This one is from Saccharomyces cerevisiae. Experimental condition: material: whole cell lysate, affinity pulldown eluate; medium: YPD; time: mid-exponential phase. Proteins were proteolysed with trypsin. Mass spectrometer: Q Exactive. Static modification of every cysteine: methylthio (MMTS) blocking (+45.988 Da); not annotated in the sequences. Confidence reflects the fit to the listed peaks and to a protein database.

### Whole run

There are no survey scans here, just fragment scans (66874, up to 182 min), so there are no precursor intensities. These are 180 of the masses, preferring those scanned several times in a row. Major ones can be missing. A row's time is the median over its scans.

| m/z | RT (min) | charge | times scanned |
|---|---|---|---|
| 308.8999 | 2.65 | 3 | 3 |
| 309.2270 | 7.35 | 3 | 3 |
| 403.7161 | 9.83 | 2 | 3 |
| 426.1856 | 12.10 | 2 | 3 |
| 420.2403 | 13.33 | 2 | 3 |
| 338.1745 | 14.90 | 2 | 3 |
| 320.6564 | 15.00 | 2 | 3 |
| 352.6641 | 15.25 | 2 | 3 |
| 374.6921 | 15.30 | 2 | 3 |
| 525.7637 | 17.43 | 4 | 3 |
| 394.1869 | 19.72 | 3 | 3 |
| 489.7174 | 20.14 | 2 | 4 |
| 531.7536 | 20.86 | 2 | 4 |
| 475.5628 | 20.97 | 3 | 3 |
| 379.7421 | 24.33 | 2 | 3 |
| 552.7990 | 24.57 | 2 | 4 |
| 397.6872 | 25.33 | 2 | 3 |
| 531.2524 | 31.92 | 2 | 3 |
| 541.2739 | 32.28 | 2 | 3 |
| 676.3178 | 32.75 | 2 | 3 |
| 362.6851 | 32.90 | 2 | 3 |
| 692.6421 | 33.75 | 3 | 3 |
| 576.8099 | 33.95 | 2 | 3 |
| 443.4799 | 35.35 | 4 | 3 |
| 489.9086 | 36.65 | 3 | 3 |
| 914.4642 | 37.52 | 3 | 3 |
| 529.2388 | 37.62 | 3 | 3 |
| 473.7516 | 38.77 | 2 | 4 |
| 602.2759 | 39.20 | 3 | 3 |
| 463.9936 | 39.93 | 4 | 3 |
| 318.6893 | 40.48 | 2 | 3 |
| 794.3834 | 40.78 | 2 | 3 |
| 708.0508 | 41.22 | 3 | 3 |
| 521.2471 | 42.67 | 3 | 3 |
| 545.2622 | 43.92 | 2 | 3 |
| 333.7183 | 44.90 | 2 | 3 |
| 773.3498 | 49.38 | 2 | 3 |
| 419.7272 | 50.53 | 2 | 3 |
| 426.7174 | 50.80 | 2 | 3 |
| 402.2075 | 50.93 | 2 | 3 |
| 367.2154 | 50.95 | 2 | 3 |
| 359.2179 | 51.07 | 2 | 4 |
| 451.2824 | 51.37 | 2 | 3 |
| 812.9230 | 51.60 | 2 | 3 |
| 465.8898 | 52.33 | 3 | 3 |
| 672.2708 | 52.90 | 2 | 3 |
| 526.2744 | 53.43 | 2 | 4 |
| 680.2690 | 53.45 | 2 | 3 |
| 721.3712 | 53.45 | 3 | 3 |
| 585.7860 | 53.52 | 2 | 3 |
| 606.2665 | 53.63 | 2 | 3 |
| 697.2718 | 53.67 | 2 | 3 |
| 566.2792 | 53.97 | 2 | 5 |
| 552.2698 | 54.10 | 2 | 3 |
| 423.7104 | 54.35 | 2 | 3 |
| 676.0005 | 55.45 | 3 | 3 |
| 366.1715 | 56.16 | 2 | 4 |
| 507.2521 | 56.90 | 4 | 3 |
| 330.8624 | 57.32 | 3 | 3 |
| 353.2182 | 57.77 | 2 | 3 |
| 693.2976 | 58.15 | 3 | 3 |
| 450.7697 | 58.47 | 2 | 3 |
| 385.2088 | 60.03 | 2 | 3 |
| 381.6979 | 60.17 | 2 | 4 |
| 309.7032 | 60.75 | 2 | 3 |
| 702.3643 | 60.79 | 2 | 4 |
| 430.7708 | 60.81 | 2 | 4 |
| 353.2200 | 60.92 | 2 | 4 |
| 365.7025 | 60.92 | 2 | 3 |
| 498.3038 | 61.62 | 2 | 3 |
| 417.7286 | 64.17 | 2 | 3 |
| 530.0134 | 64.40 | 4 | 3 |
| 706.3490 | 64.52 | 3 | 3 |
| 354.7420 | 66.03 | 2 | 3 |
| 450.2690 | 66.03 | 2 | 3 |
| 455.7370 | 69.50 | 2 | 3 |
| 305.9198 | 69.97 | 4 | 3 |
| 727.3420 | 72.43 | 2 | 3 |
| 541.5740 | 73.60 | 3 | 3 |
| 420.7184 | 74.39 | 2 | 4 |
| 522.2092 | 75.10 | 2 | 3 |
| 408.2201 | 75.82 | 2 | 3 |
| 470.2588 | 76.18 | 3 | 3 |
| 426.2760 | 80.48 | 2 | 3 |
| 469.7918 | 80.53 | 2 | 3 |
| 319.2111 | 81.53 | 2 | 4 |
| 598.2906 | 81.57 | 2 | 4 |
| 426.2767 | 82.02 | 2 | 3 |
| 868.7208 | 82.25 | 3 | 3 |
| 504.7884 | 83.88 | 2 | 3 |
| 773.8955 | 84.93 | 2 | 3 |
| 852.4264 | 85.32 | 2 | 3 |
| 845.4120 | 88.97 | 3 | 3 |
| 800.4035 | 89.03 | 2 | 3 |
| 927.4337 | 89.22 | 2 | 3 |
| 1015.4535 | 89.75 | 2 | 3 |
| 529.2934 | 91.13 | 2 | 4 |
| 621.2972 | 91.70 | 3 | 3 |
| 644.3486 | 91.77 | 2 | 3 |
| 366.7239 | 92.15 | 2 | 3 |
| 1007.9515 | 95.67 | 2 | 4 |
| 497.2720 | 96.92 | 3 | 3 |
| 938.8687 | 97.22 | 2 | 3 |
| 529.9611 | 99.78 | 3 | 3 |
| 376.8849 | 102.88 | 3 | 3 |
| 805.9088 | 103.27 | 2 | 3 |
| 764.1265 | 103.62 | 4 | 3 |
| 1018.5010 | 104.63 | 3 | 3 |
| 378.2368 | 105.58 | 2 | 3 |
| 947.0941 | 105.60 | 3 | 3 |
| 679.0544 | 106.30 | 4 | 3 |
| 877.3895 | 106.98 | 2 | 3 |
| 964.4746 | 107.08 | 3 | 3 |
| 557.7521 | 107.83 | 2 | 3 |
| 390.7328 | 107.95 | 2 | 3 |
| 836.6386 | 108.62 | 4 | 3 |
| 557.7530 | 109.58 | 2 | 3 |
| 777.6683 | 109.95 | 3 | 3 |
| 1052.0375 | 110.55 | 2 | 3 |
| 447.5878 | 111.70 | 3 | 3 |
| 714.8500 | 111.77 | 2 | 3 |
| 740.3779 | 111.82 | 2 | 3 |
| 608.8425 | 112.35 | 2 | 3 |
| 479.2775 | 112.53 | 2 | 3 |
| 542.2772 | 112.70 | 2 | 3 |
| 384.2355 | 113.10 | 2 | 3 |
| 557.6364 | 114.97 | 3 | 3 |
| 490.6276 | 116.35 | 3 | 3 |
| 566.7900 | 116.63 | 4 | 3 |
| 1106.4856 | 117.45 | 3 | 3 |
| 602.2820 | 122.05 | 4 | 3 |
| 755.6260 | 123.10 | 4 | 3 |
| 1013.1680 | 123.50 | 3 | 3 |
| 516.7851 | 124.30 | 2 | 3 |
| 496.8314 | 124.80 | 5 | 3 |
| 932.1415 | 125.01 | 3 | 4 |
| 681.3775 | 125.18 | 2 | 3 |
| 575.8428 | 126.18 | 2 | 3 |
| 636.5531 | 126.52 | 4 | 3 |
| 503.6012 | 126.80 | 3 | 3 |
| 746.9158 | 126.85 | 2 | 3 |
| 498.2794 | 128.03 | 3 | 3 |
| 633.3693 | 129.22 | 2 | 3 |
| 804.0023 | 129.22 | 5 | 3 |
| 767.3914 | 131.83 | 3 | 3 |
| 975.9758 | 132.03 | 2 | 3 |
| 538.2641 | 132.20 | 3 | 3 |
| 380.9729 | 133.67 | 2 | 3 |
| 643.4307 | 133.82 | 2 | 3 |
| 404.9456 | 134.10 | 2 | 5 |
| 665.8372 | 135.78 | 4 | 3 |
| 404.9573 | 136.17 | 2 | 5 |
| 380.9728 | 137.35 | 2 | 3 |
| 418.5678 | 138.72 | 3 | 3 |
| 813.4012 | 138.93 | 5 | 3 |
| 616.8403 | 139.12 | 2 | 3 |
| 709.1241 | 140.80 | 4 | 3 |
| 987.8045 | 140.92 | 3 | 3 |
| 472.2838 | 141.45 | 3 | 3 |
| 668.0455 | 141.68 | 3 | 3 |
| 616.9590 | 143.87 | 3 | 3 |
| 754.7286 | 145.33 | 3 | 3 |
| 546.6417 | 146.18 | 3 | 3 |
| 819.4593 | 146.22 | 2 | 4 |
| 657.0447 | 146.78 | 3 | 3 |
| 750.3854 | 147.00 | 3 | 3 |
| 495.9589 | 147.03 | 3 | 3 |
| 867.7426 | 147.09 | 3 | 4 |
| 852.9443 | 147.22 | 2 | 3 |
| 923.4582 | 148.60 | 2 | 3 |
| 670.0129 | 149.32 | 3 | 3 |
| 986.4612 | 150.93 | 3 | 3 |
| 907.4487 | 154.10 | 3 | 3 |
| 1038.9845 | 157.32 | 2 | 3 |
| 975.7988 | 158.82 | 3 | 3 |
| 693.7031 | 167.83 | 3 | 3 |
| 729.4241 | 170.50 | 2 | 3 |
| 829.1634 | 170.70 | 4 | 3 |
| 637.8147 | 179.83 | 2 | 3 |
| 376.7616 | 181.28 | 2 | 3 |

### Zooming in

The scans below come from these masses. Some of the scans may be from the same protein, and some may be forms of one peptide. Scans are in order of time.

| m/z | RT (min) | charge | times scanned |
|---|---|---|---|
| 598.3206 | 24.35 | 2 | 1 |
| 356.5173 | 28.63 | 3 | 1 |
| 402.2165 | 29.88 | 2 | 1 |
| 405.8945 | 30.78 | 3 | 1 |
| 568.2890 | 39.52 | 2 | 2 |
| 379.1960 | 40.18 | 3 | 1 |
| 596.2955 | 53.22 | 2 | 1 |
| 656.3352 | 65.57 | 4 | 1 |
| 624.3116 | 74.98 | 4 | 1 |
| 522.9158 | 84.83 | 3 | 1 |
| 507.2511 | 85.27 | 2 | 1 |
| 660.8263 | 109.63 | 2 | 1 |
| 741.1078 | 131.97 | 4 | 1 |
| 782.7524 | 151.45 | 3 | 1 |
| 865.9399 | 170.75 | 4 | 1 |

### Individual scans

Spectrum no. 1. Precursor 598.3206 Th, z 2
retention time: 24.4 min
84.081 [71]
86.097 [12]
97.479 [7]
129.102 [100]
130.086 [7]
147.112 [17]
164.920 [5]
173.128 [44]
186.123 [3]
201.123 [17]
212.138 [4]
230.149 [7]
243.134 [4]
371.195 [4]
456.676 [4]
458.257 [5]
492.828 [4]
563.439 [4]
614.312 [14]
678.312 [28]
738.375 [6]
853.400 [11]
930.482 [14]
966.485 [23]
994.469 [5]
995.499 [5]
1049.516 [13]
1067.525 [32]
Leading candidate: KTLDENYGKK (confident)
Source protein: Farnesyl pyrophosphate synthase (ERG20, P08524)
Fragment matches:
  84.081 immonium K-NH3
  86.097 immonium L/I
  129.102 y1-H2O
  130.086 y1-NH3
  147.112 y1
  212.138 b2-H2O
  230.149 b2
  458.257 b4
  738.375 y6
  853.400 y7
  966.485 y8
  1049.516 b9
  1067.525 y9

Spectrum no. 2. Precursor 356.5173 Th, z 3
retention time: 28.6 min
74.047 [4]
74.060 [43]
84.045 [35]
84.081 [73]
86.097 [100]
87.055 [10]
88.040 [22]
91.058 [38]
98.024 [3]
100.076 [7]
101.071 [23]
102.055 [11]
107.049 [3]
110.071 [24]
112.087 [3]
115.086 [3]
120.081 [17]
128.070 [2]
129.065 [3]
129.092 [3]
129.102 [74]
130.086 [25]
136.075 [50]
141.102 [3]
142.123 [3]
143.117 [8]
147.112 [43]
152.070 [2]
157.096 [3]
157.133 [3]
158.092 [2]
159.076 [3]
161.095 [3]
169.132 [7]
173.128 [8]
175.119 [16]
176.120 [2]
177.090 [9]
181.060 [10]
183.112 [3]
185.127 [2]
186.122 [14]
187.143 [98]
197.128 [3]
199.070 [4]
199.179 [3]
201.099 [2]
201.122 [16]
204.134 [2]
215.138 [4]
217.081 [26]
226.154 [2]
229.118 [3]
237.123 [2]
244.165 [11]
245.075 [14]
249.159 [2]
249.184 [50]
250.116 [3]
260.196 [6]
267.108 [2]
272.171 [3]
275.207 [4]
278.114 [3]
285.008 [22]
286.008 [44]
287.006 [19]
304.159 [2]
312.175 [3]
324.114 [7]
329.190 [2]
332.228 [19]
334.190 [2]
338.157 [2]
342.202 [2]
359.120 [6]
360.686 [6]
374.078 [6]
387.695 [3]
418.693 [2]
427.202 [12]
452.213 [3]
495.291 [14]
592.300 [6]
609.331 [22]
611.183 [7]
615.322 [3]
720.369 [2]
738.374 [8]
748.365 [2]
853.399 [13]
Relative to scan 1, the neutral mass is about 128.10 Da lighter. The peaks in common include that scan's y1, y6 and y7.
Leading candidate: TLDENYGKK (confident)
Source protein: Farnesyl pyrophosphate synthase (ERG20, P08524)
Fragment matches:
  74.060 y1^2+
  84.045 immonium E-H2O
  84.081 immonium K-NH3
  86.097 immonium L/I
  87.055 immonium N
  88.040 immonium D
  102.055 immonium E
  129.102 y1-H2O
  130.086 y1-NH3
  136.075 immonium Y
  147.112 y1
  187.143 a2
  197.128 b2-H2O
  215.138 b2
  275.207 y2
  332.228 y3
  359.120 int. DEN
  360.686 y6-H2O^2+
  418.693 y7-NH3^2+
  427.202 y7^2+
  452.213 b8-H2O^2+
  495.291 y4
  592.300 y5-NH3
  609.331 y5
  720.369 y6-H2O
  738.374 y6
  853.399 y7

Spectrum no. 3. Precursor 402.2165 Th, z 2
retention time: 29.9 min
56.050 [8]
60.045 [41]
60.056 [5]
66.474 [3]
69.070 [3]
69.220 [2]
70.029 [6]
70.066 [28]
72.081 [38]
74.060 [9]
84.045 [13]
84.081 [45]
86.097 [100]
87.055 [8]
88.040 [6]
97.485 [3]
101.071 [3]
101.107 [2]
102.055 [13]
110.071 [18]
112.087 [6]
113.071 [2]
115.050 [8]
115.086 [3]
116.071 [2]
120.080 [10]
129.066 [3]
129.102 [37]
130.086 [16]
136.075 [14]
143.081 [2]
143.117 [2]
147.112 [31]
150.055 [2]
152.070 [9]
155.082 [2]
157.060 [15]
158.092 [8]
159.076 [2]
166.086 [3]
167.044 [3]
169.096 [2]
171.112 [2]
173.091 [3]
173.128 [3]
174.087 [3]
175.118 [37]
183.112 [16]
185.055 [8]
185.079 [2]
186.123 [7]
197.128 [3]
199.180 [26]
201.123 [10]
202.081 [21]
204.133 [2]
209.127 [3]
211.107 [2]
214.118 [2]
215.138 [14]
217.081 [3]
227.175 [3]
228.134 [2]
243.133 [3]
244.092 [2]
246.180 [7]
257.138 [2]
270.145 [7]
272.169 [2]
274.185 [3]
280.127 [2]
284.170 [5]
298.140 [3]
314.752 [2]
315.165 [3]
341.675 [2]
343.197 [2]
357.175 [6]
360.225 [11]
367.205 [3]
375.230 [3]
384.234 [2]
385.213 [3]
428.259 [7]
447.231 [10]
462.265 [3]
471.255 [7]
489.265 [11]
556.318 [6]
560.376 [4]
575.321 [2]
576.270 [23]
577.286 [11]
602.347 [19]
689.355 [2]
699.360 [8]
Leading candidate: SNLENVK (confident)
Source protein: SEH-associated protein 4 (SEA4, P38164)
Fragment matches:
  60.045 a1
  72.081 immonium V
  84.045 immonium E-H2O
  84.081 immonium K-NH3
  86.097 immonium L/I
  87.055 immonium N
  101.107 immonium K
  102.055 immonium E
  129.102 y1-H2O
  130.086 y1-NH3
  147.112 y1
  174.087 a2
  185.055 b2-NH3
  202.081 b2
  246.180 y2
  298.140 b3-NH3
  315.165 b3
  343.197 y3-NH3
  357.175 int. NLE
  360.225 y3
  471.255 y4-H2O
  489.265 y4
  602.347 y5
  699.360 y6-NH3

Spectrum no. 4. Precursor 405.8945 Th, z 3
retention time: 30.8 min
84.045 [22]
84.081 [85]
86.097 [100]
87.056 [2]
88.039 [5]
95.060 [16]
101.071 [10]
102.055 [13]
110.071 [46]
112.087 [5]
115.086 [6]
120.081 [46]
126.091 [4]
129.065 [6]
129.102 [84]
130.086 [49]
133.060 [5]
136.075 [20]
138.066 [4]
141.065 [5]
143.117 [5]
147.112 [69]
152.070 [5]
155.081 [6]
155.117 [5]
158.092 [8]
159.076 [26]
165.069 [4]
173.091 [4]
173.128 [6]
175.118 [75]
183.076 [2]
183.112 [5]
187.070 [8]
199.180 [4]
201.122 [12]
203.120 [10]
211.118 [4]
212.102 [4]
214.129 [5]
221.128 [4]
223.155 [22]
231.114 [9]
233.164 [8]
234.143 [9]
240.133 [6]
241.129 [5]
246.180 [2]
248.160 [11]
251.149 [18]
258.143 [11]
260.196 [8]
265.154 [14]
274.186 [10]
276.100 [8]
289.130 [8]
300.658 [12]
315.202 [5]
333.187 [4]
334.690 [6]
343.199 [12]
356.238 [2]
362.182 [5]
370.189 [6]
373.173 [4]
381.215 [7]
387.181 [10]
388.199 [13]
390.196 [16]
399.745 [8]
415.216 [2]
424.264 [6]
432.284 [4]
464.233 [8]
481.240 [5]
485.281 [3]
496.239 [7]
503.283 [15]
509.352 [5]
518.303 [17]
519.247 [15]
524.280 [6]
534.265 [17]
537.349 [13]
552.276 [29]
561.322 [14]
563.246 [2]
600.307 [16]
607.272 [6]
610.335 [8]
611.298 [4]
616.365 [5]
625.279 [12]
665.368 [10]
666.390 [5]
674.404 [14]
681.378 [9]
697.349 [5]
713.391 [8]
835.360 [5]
Leading candidate: ARKEDLINEK (confident)
Source protein: Serine/threonine-protein phosphatase 2B catalytic subunit A1 (CNA1, P23287)
Fragment matches:
  84.045 immonium E-H2O
  84.081 immonium K-NH3
  86.097 immonium L/I
  87.056 immonium N
  88.039 immonium D
  102.055 immonium E
  112.087 immonium R-NH3
  129.102 y1-H2O
  130.086 y1-NH3
  147.112 y1
  211.118 b2-NH3
  258.143 y2-H2O
  300.658 b5^2+
  356.238 b3
  373.173 y3-NH3
  390.196 y3
  485.281 b4
  503.283 y4
  600.307 b5
  616.365 y5
  713.391 b6

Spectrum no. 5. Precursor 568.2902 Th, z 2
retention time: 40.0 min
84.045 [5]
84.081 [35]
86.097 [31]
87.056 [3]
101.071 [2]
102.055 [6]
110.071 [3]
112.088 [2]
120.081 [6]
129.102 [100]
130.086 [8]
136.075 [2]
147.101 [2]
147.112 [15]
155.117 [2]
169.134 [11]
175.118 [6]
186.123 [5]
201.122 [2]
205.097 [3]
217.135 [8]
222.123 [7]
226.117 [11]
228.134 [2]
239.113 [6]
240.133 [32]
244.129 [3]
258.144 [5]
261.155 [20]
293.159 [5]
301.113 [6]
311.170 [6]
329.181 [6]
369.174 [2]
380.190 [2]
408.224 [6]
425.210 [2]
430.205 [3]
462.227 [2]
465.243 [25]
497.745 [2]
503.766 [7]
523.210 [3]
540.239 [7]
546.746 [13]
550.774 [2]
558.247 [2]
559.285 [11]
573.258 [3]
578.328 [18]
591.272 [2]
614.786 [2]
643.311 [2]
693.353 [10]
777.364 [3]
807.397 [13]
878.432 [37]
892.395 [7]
Leading candidate: EKANDIGFNK (confident)
Source protein: Small ribosomal subunit protein uS14A (RPS29A, P41057)
Fragment matches:
  84.045 immonium E-H2O
  84.081 immonium K-NH3
  86.097 immonium L/I
  87.056 immonium N
  102.055 a1
  120.081 immonium F
  129.102 y1-H2O
  130.086 y1-NH3
  147.112 y1
  205.097 int. GF
  240.133 b2-H2O
  244.129 y2-NH3
  258.144 b2
  261.155 y2
  301.113 int. AND
  311.170 b3-H2O
  329.181 b3
  408.224 y3
  425.210 b4-H2O
  465.243 y4
  503.766 y9^2+
  540.239 b5-H2O
  558.247 b5
  559.285 prec-H2O^2+
  578.328 y5
  693.353 y6
  807.397 y7
  878.432 y8

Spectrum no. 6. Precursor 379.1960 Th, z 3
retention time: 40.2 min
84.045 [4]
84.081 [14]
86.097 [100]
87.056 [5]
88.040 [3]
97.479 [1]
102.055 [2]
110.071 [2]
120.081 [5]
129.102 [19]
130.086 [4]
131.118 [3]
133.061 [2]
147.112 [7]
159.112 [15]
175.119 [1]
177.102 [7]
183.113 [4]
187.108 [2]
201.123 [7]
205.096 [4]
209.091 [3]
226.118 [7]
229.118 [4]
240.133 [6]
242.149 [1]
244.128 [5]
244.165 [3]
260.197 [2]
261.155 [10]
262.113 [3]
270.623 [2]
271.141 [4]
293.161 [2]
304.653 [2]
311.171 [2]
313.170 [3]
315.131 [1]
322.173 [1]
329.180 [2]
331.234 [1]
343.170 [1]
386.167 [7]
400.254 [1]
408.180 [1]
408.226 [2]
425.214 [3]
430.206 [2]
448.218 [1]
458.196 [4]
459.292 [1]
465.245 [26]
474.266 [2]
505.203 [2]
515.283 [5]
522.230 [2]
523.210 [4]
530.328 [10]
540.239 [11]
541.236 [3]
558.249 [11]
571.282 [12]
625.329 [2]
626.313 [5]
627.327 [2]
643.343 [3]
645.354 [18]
Same neutral mass as scan 5, in a different charge state and at about the same time. Shared peaks include scan 5's b3, b5, y1, y2, y3 and y4.
Leading candidate: EKANDIGFNK (confident)
Source protein: Small ribosomal subunit protein uS14A (RPS29A, P41057)
Fragment matches:
  84.045 immonium E-H2O
  84.081 immonium K-NH3
  86.097 immonium L/I
  87.056 immonium N
  88.040 immonium D
  102.055 a1
  120.081 immonium F
  129.102 y1-H2O
  130.086 y1-NH3
  147.112 y1
  177.102 int. GF-CO
  201.123 int. DI-CO
  205.096 int. GF
  229.118 int. DI
  240.133 b2-H2O
  244.128 y2-NH3
  261.155 y2
  270.623 b5-H2O^2+
  311.171 b3-H2O
  329.180 b3
  408.226 y3
  425.214 b4-H2O
  448.218 y4-NH3
  465.245 y4
  540.239 b5-H2O
  558.249 b5

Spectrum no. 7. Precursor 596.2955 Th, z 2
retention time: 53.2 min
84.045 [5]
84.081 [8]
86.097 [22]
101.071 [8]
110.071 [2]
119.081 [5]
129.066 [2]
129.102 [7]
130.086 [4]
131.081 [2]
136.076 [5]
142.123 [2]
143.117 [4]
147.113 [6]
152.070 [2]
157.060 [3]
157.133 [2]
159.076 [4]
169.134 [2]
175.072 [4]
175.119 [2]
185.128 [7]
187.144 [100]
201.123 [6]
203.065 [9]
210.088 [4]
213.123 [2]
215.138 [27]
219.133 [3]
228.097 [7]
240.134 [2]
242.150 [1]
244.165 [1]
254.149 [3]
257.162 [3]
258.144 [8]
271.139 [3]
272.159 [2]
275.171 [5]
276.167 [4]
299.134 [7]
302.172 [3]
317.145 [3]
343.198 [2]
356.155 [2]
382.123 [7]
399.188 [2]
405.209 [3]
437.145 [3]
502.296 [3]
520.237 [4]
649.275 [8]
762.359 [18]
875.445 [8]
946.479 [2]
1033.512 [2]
Leading candidate: ASSAILEDETR (confident)
Source protein: Serine/threonine-protein phosphatase 2B catalytic subunit A1 (CNA1, P23287)
Fragment matches:
  84.045 immonium E-H2O
  86.097 immonium L/I
  131.081 a2
  159.076 b2
  175.119 y1
  228.097 b3-H2O
  254.149 int. SAI-H2O
  272.159 int. SAI
  276.167 y2
  299.134 b4-H2O
  317.145 b4
  405.209 y3
  520.237 y4
  649.275 y5
  762.359 y6
  875.445 y7
  946.479 y8
  1033.512 y9

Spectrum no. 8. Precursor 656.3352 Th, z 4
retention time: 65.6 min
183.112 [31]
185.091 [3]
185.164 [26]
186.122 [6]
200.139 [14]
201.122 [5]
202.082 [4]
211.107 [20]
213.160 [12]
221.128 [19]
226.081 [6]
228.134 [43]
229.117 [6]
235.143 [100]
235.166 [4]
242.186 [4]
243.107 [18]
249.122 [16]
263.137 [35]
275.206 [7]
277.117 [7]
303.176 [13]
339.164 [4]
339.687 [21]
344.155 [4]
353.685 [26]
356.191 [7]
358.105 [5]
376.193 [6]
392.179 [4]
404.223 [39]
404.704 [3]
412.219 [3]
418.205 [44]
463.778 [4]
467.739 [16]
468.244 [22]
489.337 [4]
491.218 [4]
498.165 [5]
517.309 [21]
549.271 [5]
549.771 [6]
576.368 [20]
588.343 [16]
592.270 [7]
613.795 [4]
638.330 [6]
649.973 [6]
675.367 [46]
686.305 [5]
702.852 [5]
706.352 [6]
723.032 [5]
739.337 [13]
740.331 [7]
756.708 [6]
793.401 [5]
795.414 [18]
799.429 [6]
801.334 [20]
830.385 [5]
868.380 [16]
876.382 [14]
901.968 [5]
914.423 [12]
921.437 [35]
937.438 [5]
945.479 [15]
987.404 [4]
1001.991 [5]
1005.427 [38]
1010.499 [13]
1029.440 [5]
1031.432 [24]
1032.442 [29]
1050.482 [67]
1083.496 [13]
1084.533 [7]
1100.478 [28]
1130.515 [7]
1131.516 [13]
Leading candidate: LNQTFESNVGKEGYENHVSTLKK (probable)
Source protein: Anthranilate synthase component 1 (TRP2, P00899)
Fragment matches:
  200.139 a2
  211.107 b2-NH3
  228.134 b2
  275.206 y2
  339.164 b3-NH3
  356.191 b3
  463.778 y8^2+
  489.337 y4
  576.368 y5
  638.330 y11^2+
  649.973 b17^3+
  702.852 y12^2+
  795.414 y14^2+
  901.968 y16^2+
  945.479 y17^2+

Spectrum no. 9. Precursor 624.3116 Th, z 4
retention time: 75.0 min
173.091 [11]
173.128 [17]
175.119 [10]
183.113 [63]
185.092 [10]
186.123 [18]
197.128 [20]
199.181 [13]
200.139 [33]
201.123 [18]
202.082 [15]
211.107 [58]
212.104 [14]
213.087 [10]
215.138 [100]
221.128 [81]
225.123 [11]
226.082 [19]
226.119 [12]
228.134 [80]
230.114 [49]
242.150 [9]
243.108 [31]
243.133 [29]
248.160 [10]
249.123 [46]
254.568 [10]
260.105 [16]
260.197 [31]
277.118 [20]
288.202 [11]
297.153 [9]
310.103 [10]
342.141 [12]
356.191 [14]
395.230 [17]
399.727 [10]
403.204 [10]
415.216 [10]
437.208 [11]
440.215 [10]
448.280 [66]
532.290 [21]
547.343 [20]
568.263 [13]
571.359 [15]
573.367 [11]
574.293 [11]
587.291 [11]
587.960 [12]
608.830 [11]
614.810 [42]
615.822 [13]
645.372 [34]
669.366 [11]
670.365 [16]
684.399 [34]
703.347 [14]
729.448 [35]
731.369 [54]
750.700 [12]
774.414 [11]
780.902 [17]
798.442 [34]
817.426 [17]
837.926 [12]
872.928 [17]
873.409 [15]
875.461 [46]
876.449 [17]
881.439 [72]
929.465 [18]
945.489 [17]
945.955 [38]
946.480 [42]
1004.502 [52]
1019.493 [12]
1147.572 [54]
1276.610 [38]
Relative to scan 8, this peptide measures about 128.09 Da lighter. Shared peaks include scan 8's b2 and b3. Moved by the same mass, divided by the ion's charge: scan 8's y5 to 448.280 (y4 here), y8^2+ to 399.727 (y7^2+ here), y11^2+ to 574.293 (y10^2+ here), y14^2+ to 731.369 (y13^2+ here), y16^2+ to 837.926 (y15^2+ here).
Leading candidate: LNQTFESNVGKEGYENHVSTLK (confident)
Source protein: Anthranilate synthase component 1 (TRP2, P00899)
Fragment matches:
  200.139 a2
  211.107 b2-NH3
  228.134 b2
  260.197 y2
  356.191 b3
  399.727 y7^2+
  440.215 b4-NH3
  448.280 y4
  547.343 y5
  574.293 y10^2+
  587.960 y16^3+
  684.399 y6
  731.369 y13^2+
  780.902 y14^2+
  798.442 y7
  837.926 y15^2+
  872.928 y16-NH3^2+
  881.439 y16^2+
  945.955 y17^2+
  1019.493 y18^2+
  1147.572 y10
  1276.610 y11

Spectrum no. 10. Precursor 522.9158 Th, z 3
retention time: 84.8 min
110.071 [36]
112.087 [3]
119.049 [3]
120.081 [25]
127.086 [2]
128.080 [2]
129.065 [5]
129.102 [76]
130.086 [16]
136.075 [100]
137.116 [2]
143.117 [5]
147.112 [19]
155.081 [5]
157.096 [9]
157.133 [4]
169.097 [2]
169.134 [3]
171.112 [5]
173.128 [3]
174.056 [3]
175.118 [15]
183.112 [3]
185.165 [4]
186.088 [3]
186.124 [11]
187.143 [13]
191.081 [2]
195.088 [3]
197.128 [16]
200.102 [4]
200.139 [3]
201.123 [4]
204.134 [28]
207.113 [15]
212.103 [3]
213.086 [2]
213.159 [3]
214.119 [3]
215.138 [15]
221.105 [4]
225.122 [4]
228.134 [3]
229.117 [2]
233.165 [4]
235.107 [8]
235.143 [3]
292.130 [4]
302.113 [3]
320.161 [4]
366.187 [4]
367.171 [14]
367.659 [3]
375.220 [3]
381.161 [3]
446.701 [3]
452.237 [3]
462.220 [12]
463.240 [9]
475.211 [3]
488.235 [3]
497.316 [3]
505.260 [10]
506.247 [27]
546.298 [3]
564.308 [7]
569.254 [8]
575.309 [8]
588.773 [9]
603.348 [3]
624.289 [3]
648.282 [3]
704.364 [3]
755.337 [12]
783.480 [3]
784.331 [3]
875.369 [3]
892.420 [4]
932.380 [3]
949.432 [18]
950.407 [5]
Leading candidate: GVYAGAVGHWSYDGK (confident)
Source protein: Anthranilate synthase component 1 (TRP2, P00899)
Fragment matches:
  110.071 immonium H
  129.065 int. AG
  129.102 a2
  130.086 y1-NH3
  136.075 immonium Y
  143.117 int. AV-CO
  147.112 y1
  157.096 b2
  171.112 int. AV
  186.124 y2-H2O
  195.088 int. GH
  200.102 int. AGA
  204.134 y2
  207.113 int. YA-CO
  228.134 int. GAV
  235.107 int. YA
  292.130 int. YAG
  320.161 b3
  446.701 y7^2+
  475.211 y8^2+
  569.254 y5
  588.773 y11^2+
  624.289 y12^2+
  755.337 y6
  875.369 y7-NH3
  932.380 y8-NH3

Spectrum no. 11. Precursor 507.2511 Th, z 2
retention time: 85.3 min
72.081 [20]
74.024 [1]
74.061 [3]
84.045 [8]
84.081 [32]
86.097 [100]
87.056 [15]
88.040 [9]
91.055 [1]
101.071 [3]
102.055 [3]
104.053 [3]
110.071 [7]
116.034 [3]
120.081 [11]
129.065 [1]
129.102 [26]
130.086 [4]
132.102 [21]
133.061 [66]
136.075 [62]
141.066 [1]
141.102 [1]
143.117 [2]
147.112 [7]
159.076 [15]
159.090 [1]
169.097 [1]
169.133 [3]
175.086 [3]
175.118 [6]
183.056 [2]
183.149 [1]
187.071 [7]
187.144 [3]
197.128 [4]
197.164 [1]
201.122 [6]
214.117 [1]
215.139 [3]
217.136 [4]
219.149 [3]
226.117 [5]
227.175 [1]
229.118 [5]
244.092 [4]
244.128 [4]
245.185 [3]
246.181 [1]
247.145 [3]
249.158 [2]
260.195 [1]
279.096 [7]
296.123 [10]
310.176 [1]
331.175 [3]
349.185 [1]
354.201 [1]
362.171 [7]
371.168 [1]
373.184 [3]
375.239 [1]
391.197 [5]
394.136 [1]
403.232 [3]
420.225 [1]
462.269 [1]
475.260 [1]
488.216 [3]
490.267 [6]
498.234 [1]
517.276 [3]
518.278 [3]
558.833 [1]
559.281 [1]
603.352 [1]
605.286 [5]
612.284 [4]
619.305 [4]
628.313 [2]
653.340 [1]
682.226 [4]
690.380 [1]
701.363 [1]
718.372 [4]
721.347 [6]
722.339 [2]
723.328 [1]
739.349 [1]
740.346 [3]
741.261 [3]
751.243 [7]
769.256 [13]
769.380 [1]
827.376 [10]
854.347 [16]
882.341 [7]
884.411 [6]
Leading candidate: DKFVDLYN (confident)
Source protein: Proteasome assembly chaperone 2 (ADD66, P36040)
Fragment matches:
  72.081 immonium V
  84.081 immonium K-NH3
  86.097 immonium L/I
  87.056 immonium N
  88.040 a1
  116.034 y1-NH3
  120.081 immonium F
  133.061 y1
  136.075 immonium Y
  201.122 int. DL-CO
  219.149 int. FV-CO
  226.117 b2-H2O
  229.118 int. DL
  244.128 b2
  247.145 int. FV
  279.096 y2-NH3
  296.123 y2
  362.171 int. FVD
  373.184 b3-H2O
  375.239 int. KFV
  391.197 b3
  462.269 a4
  490.267 b4
  605.286 b5
  690.380 a6
  718.372 b6

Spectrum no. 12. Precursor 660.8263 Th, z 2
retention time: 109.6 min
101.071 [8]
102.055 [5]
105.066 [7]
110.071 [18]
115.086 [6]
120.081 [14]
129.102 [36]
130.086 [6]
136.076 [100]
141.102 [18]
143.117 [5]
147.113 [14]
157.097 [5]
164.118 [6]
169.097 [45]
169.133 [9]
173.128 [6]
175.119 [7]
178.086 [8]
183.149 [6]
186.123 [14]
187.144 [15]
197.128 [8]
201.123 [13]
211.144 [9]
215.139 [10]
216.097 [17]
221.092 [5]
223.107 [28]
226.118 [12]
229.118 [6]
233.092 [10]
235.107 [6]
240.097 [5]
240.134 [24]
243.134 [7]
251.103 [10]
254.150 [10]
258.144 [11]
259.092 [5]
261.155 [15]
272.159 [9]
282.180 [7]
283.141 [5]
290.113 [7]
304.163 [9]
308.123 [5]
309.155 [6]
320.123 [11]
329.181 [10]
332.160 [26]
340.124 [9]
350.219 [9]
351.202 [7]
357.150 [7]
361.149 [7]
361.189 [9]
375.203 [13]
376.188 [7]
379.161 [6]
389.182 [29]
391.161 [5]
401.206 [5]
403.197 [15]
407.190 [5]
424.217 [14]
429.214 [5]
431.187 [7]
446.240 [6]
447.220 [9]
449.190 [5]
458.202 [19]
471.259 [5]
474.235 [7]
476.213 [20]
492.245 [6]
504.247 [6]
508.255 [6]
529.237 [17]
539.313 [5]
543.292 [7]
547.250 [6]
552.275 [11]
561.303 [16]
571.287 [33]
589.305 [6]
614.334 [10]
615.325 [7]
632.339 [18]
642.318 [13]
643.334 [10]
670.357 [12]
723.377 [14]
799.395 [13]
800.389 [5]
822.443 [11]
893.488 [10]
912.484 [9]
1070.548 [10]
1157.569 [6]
Leading candidate: YSSALEVFYNK (confident)
Source protein: Proteasome assembly chaperone 2 (ADD66, P36040)
Fragment matches:
  102.055 immonium E
  120.081 immonium F
  129.102 y1-H2O
  130.086 y1-NH3
  136.076 immonium Y
  147.113 y1
  223.107 a2
  233.092 b2-H2O
  251.103 b2
  254.150 int. SAL-H2O
  261.155 y2
  272.159 int. SAL
  320.123 b3-H2O
  376.188 int. EVF
  391.161 b4-H2O
  407.190 y3-NH3
  424.217 y3
  504.247 b5-H2O
  571.287 y4
  670.357 y5
  799.395 y6
  912.484 y7
  1070.548 y9
  1157.569 y10

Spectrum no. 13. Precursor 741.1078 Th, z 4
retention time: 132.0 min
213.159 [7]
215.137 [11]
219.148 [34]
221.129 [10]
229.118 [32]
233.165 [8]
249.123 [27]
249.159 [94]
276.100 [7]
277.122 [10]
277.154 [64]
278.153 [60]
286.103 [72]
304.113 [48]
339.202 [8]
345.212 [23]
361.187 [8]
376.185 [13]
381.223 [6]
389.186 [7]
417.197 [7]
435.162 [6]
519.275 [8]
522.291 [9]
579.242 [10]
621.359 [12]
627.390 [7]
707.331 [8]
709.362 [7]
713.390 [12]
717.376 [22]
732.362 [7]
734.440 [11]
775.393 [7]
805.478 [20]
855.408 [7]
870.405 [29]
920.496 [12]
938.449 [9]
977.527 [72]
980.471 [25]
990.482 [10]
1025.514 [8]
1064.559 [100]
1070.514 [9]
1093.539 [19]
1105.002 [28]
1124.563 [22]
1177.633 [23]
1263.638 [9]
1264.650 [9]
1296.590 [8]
Leading candidate: YLVEFVGPLDRPEDGSDSLYKDADMK selected as M+2 (probable)
Source protein: Proteasome assembly chaperone 2 (ADD66, P36040)
Fragment matches:
  249.159 a2
  277.154 b2
  278.153 y2
  376.185 int. VEF
  579.242 y5
  707.331 y6
  870.405 y7
  1070.514 y9
  1105.002 y20^2+

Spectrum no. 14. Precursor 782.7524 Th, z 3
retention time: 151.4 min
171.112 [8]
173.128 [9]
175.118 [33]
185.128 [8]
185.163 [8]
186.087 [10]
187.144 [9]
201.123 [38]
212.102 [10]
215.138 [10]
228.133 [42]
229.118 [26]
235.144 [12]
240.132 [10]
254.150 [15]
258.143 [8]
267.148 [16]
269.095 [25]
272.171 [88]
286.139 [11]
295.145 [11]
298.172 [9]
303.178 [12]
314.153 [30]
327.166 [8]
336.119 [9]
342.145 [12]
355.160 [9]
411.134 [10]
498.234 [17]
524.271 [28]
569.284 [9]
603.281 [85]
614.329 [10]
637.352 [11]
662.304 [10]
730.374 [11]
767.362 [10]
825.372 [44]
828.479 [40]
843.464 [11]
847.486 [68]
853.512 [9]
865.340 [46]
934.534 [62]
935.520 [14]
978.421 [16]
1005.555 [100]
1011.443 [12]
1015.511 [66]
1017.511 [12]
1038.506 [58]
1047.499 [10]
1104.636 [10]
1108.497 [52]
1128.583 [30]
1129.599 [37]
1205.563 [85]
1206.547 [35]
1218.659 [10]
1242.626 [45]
Leading candidate: KLSDQASLGDLNVASPLLTFEK (probable)
Source protein: SEH-associated protein 4 (SEA4, P38164)
Fragment matches:
  258.143 y2-H2O
  286.139 int. LGD
  524.271 y4
  637.352 y5
  730.374 b7
  843.464 b8
  847.486 y7
  934.534 y8
  1005.555 y9
  1015.511 b10
  1104.636 y10
  1128.583 b11
  1218.659 y11
  1242.626 b12

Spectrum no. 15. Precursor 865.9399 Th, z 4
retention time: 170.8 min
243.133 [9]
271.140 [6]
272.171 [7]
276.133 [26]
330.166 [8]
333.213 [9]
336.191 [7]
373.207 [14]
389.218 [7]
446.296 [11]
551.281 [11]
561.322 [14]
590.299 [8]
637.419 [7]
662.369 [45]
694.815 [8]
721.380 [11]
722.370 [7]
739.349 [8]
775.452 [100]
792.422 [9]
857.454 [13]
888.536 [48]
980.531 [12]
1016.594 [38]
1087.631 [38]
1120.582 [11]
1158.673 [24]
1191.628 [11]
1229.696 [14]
Leading candidate: FQIIHNINTNETSLEEGYQAAAQIITDIVSK (probable)
Source protein: Anthranilate synthase component 1 (TRP2, P00899)
Fragment matches:
  243.133 int. LE
  271.140 int. QAA
  276.133 b2
  330.166 int. SLE
  333.213 y3
  389.218 b3
  446.296 y4
  561.322 y5
  662.369 y6
  775.452 y7
  888.536 y8
  980.531 b8
  1016.594 y9
  1087.631 y10
  1158.673 y11
  1229.696 y12

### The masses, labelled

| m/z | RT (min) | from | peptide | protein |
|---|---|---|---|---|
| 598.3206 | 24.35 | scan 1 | KTLDENYGKK | ERG20 |
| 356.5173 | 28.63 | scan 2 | TLDENYGKK | ERG20 |
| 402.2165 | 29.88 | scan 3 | SNLENVK | SEA4 |
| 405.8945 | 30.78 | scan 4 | ARKEDLINEK | CNA1 |
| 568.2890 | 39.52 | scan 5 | EKANDIGFNK | RPS29A |
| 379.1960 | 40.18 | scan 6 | EKANDIGFNK | RPS29A |
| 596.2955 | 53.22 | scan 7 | ASSAILEDETR | CNA1 |
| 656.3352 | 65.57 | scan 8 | LNQTFESNVGKEGYENHVSTLKK | TRP2 |
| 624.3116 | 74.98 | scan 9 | LNQTFESNVGKEGYENHVSTLK | TRP2 |
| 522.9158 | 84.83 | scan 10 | GVYAGAVGHWSYDGK | TRP2 |
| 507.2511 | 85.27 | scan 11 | DKFVDLYN | ADD66 |
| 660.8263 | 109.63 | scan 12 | YSSALEVFYNK | ADD66 |
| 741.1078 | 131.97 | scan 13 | YLVEFVGPLDRPEDGSDSLYKDADMK selected as M+2 | ADD66 |
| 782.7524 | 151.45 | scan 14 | KLSDQASLGDLNVASPLLTFEK | SEA4 |
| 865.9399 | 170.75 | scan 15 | FQIIHNINTNETSLEEGYQAAAQIITDIVSK | TRP2 |

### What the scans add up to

- Scans 1 and 2: 2 peptides of Farnesyl pyrophosphate synthase (ERG20, P08524). These scans cover residues 281-290 of its 352 residues.
- Scans 3 and 14: 2 peptides of SEH-associated protein 4 (SEA4, P38164). These scans cover residues 270-291 and 435-441 of its 1038 residues.
- Scans 4 and 7: 2 peptides of Serine/threonine-protein phosphatase 2B catalytic subunit A1 (CNA1, P23287). These scans cover residues 444-454 and 515-524 of its 553 residues.
- Scans 8, 9, 10 and 15: 4 peptides of Anthranilate synthase component 1 (TRP2, P00899). These scans cover residues 172-202, 220-242 and 429-443 of its 507 residues.
- Scans 11, 12 and 13: 3 peptides of Proteasome assembly chaperone 2 (ADD66, P36040). These scans cover residues 40-76 and 260-267 of its 267 residues.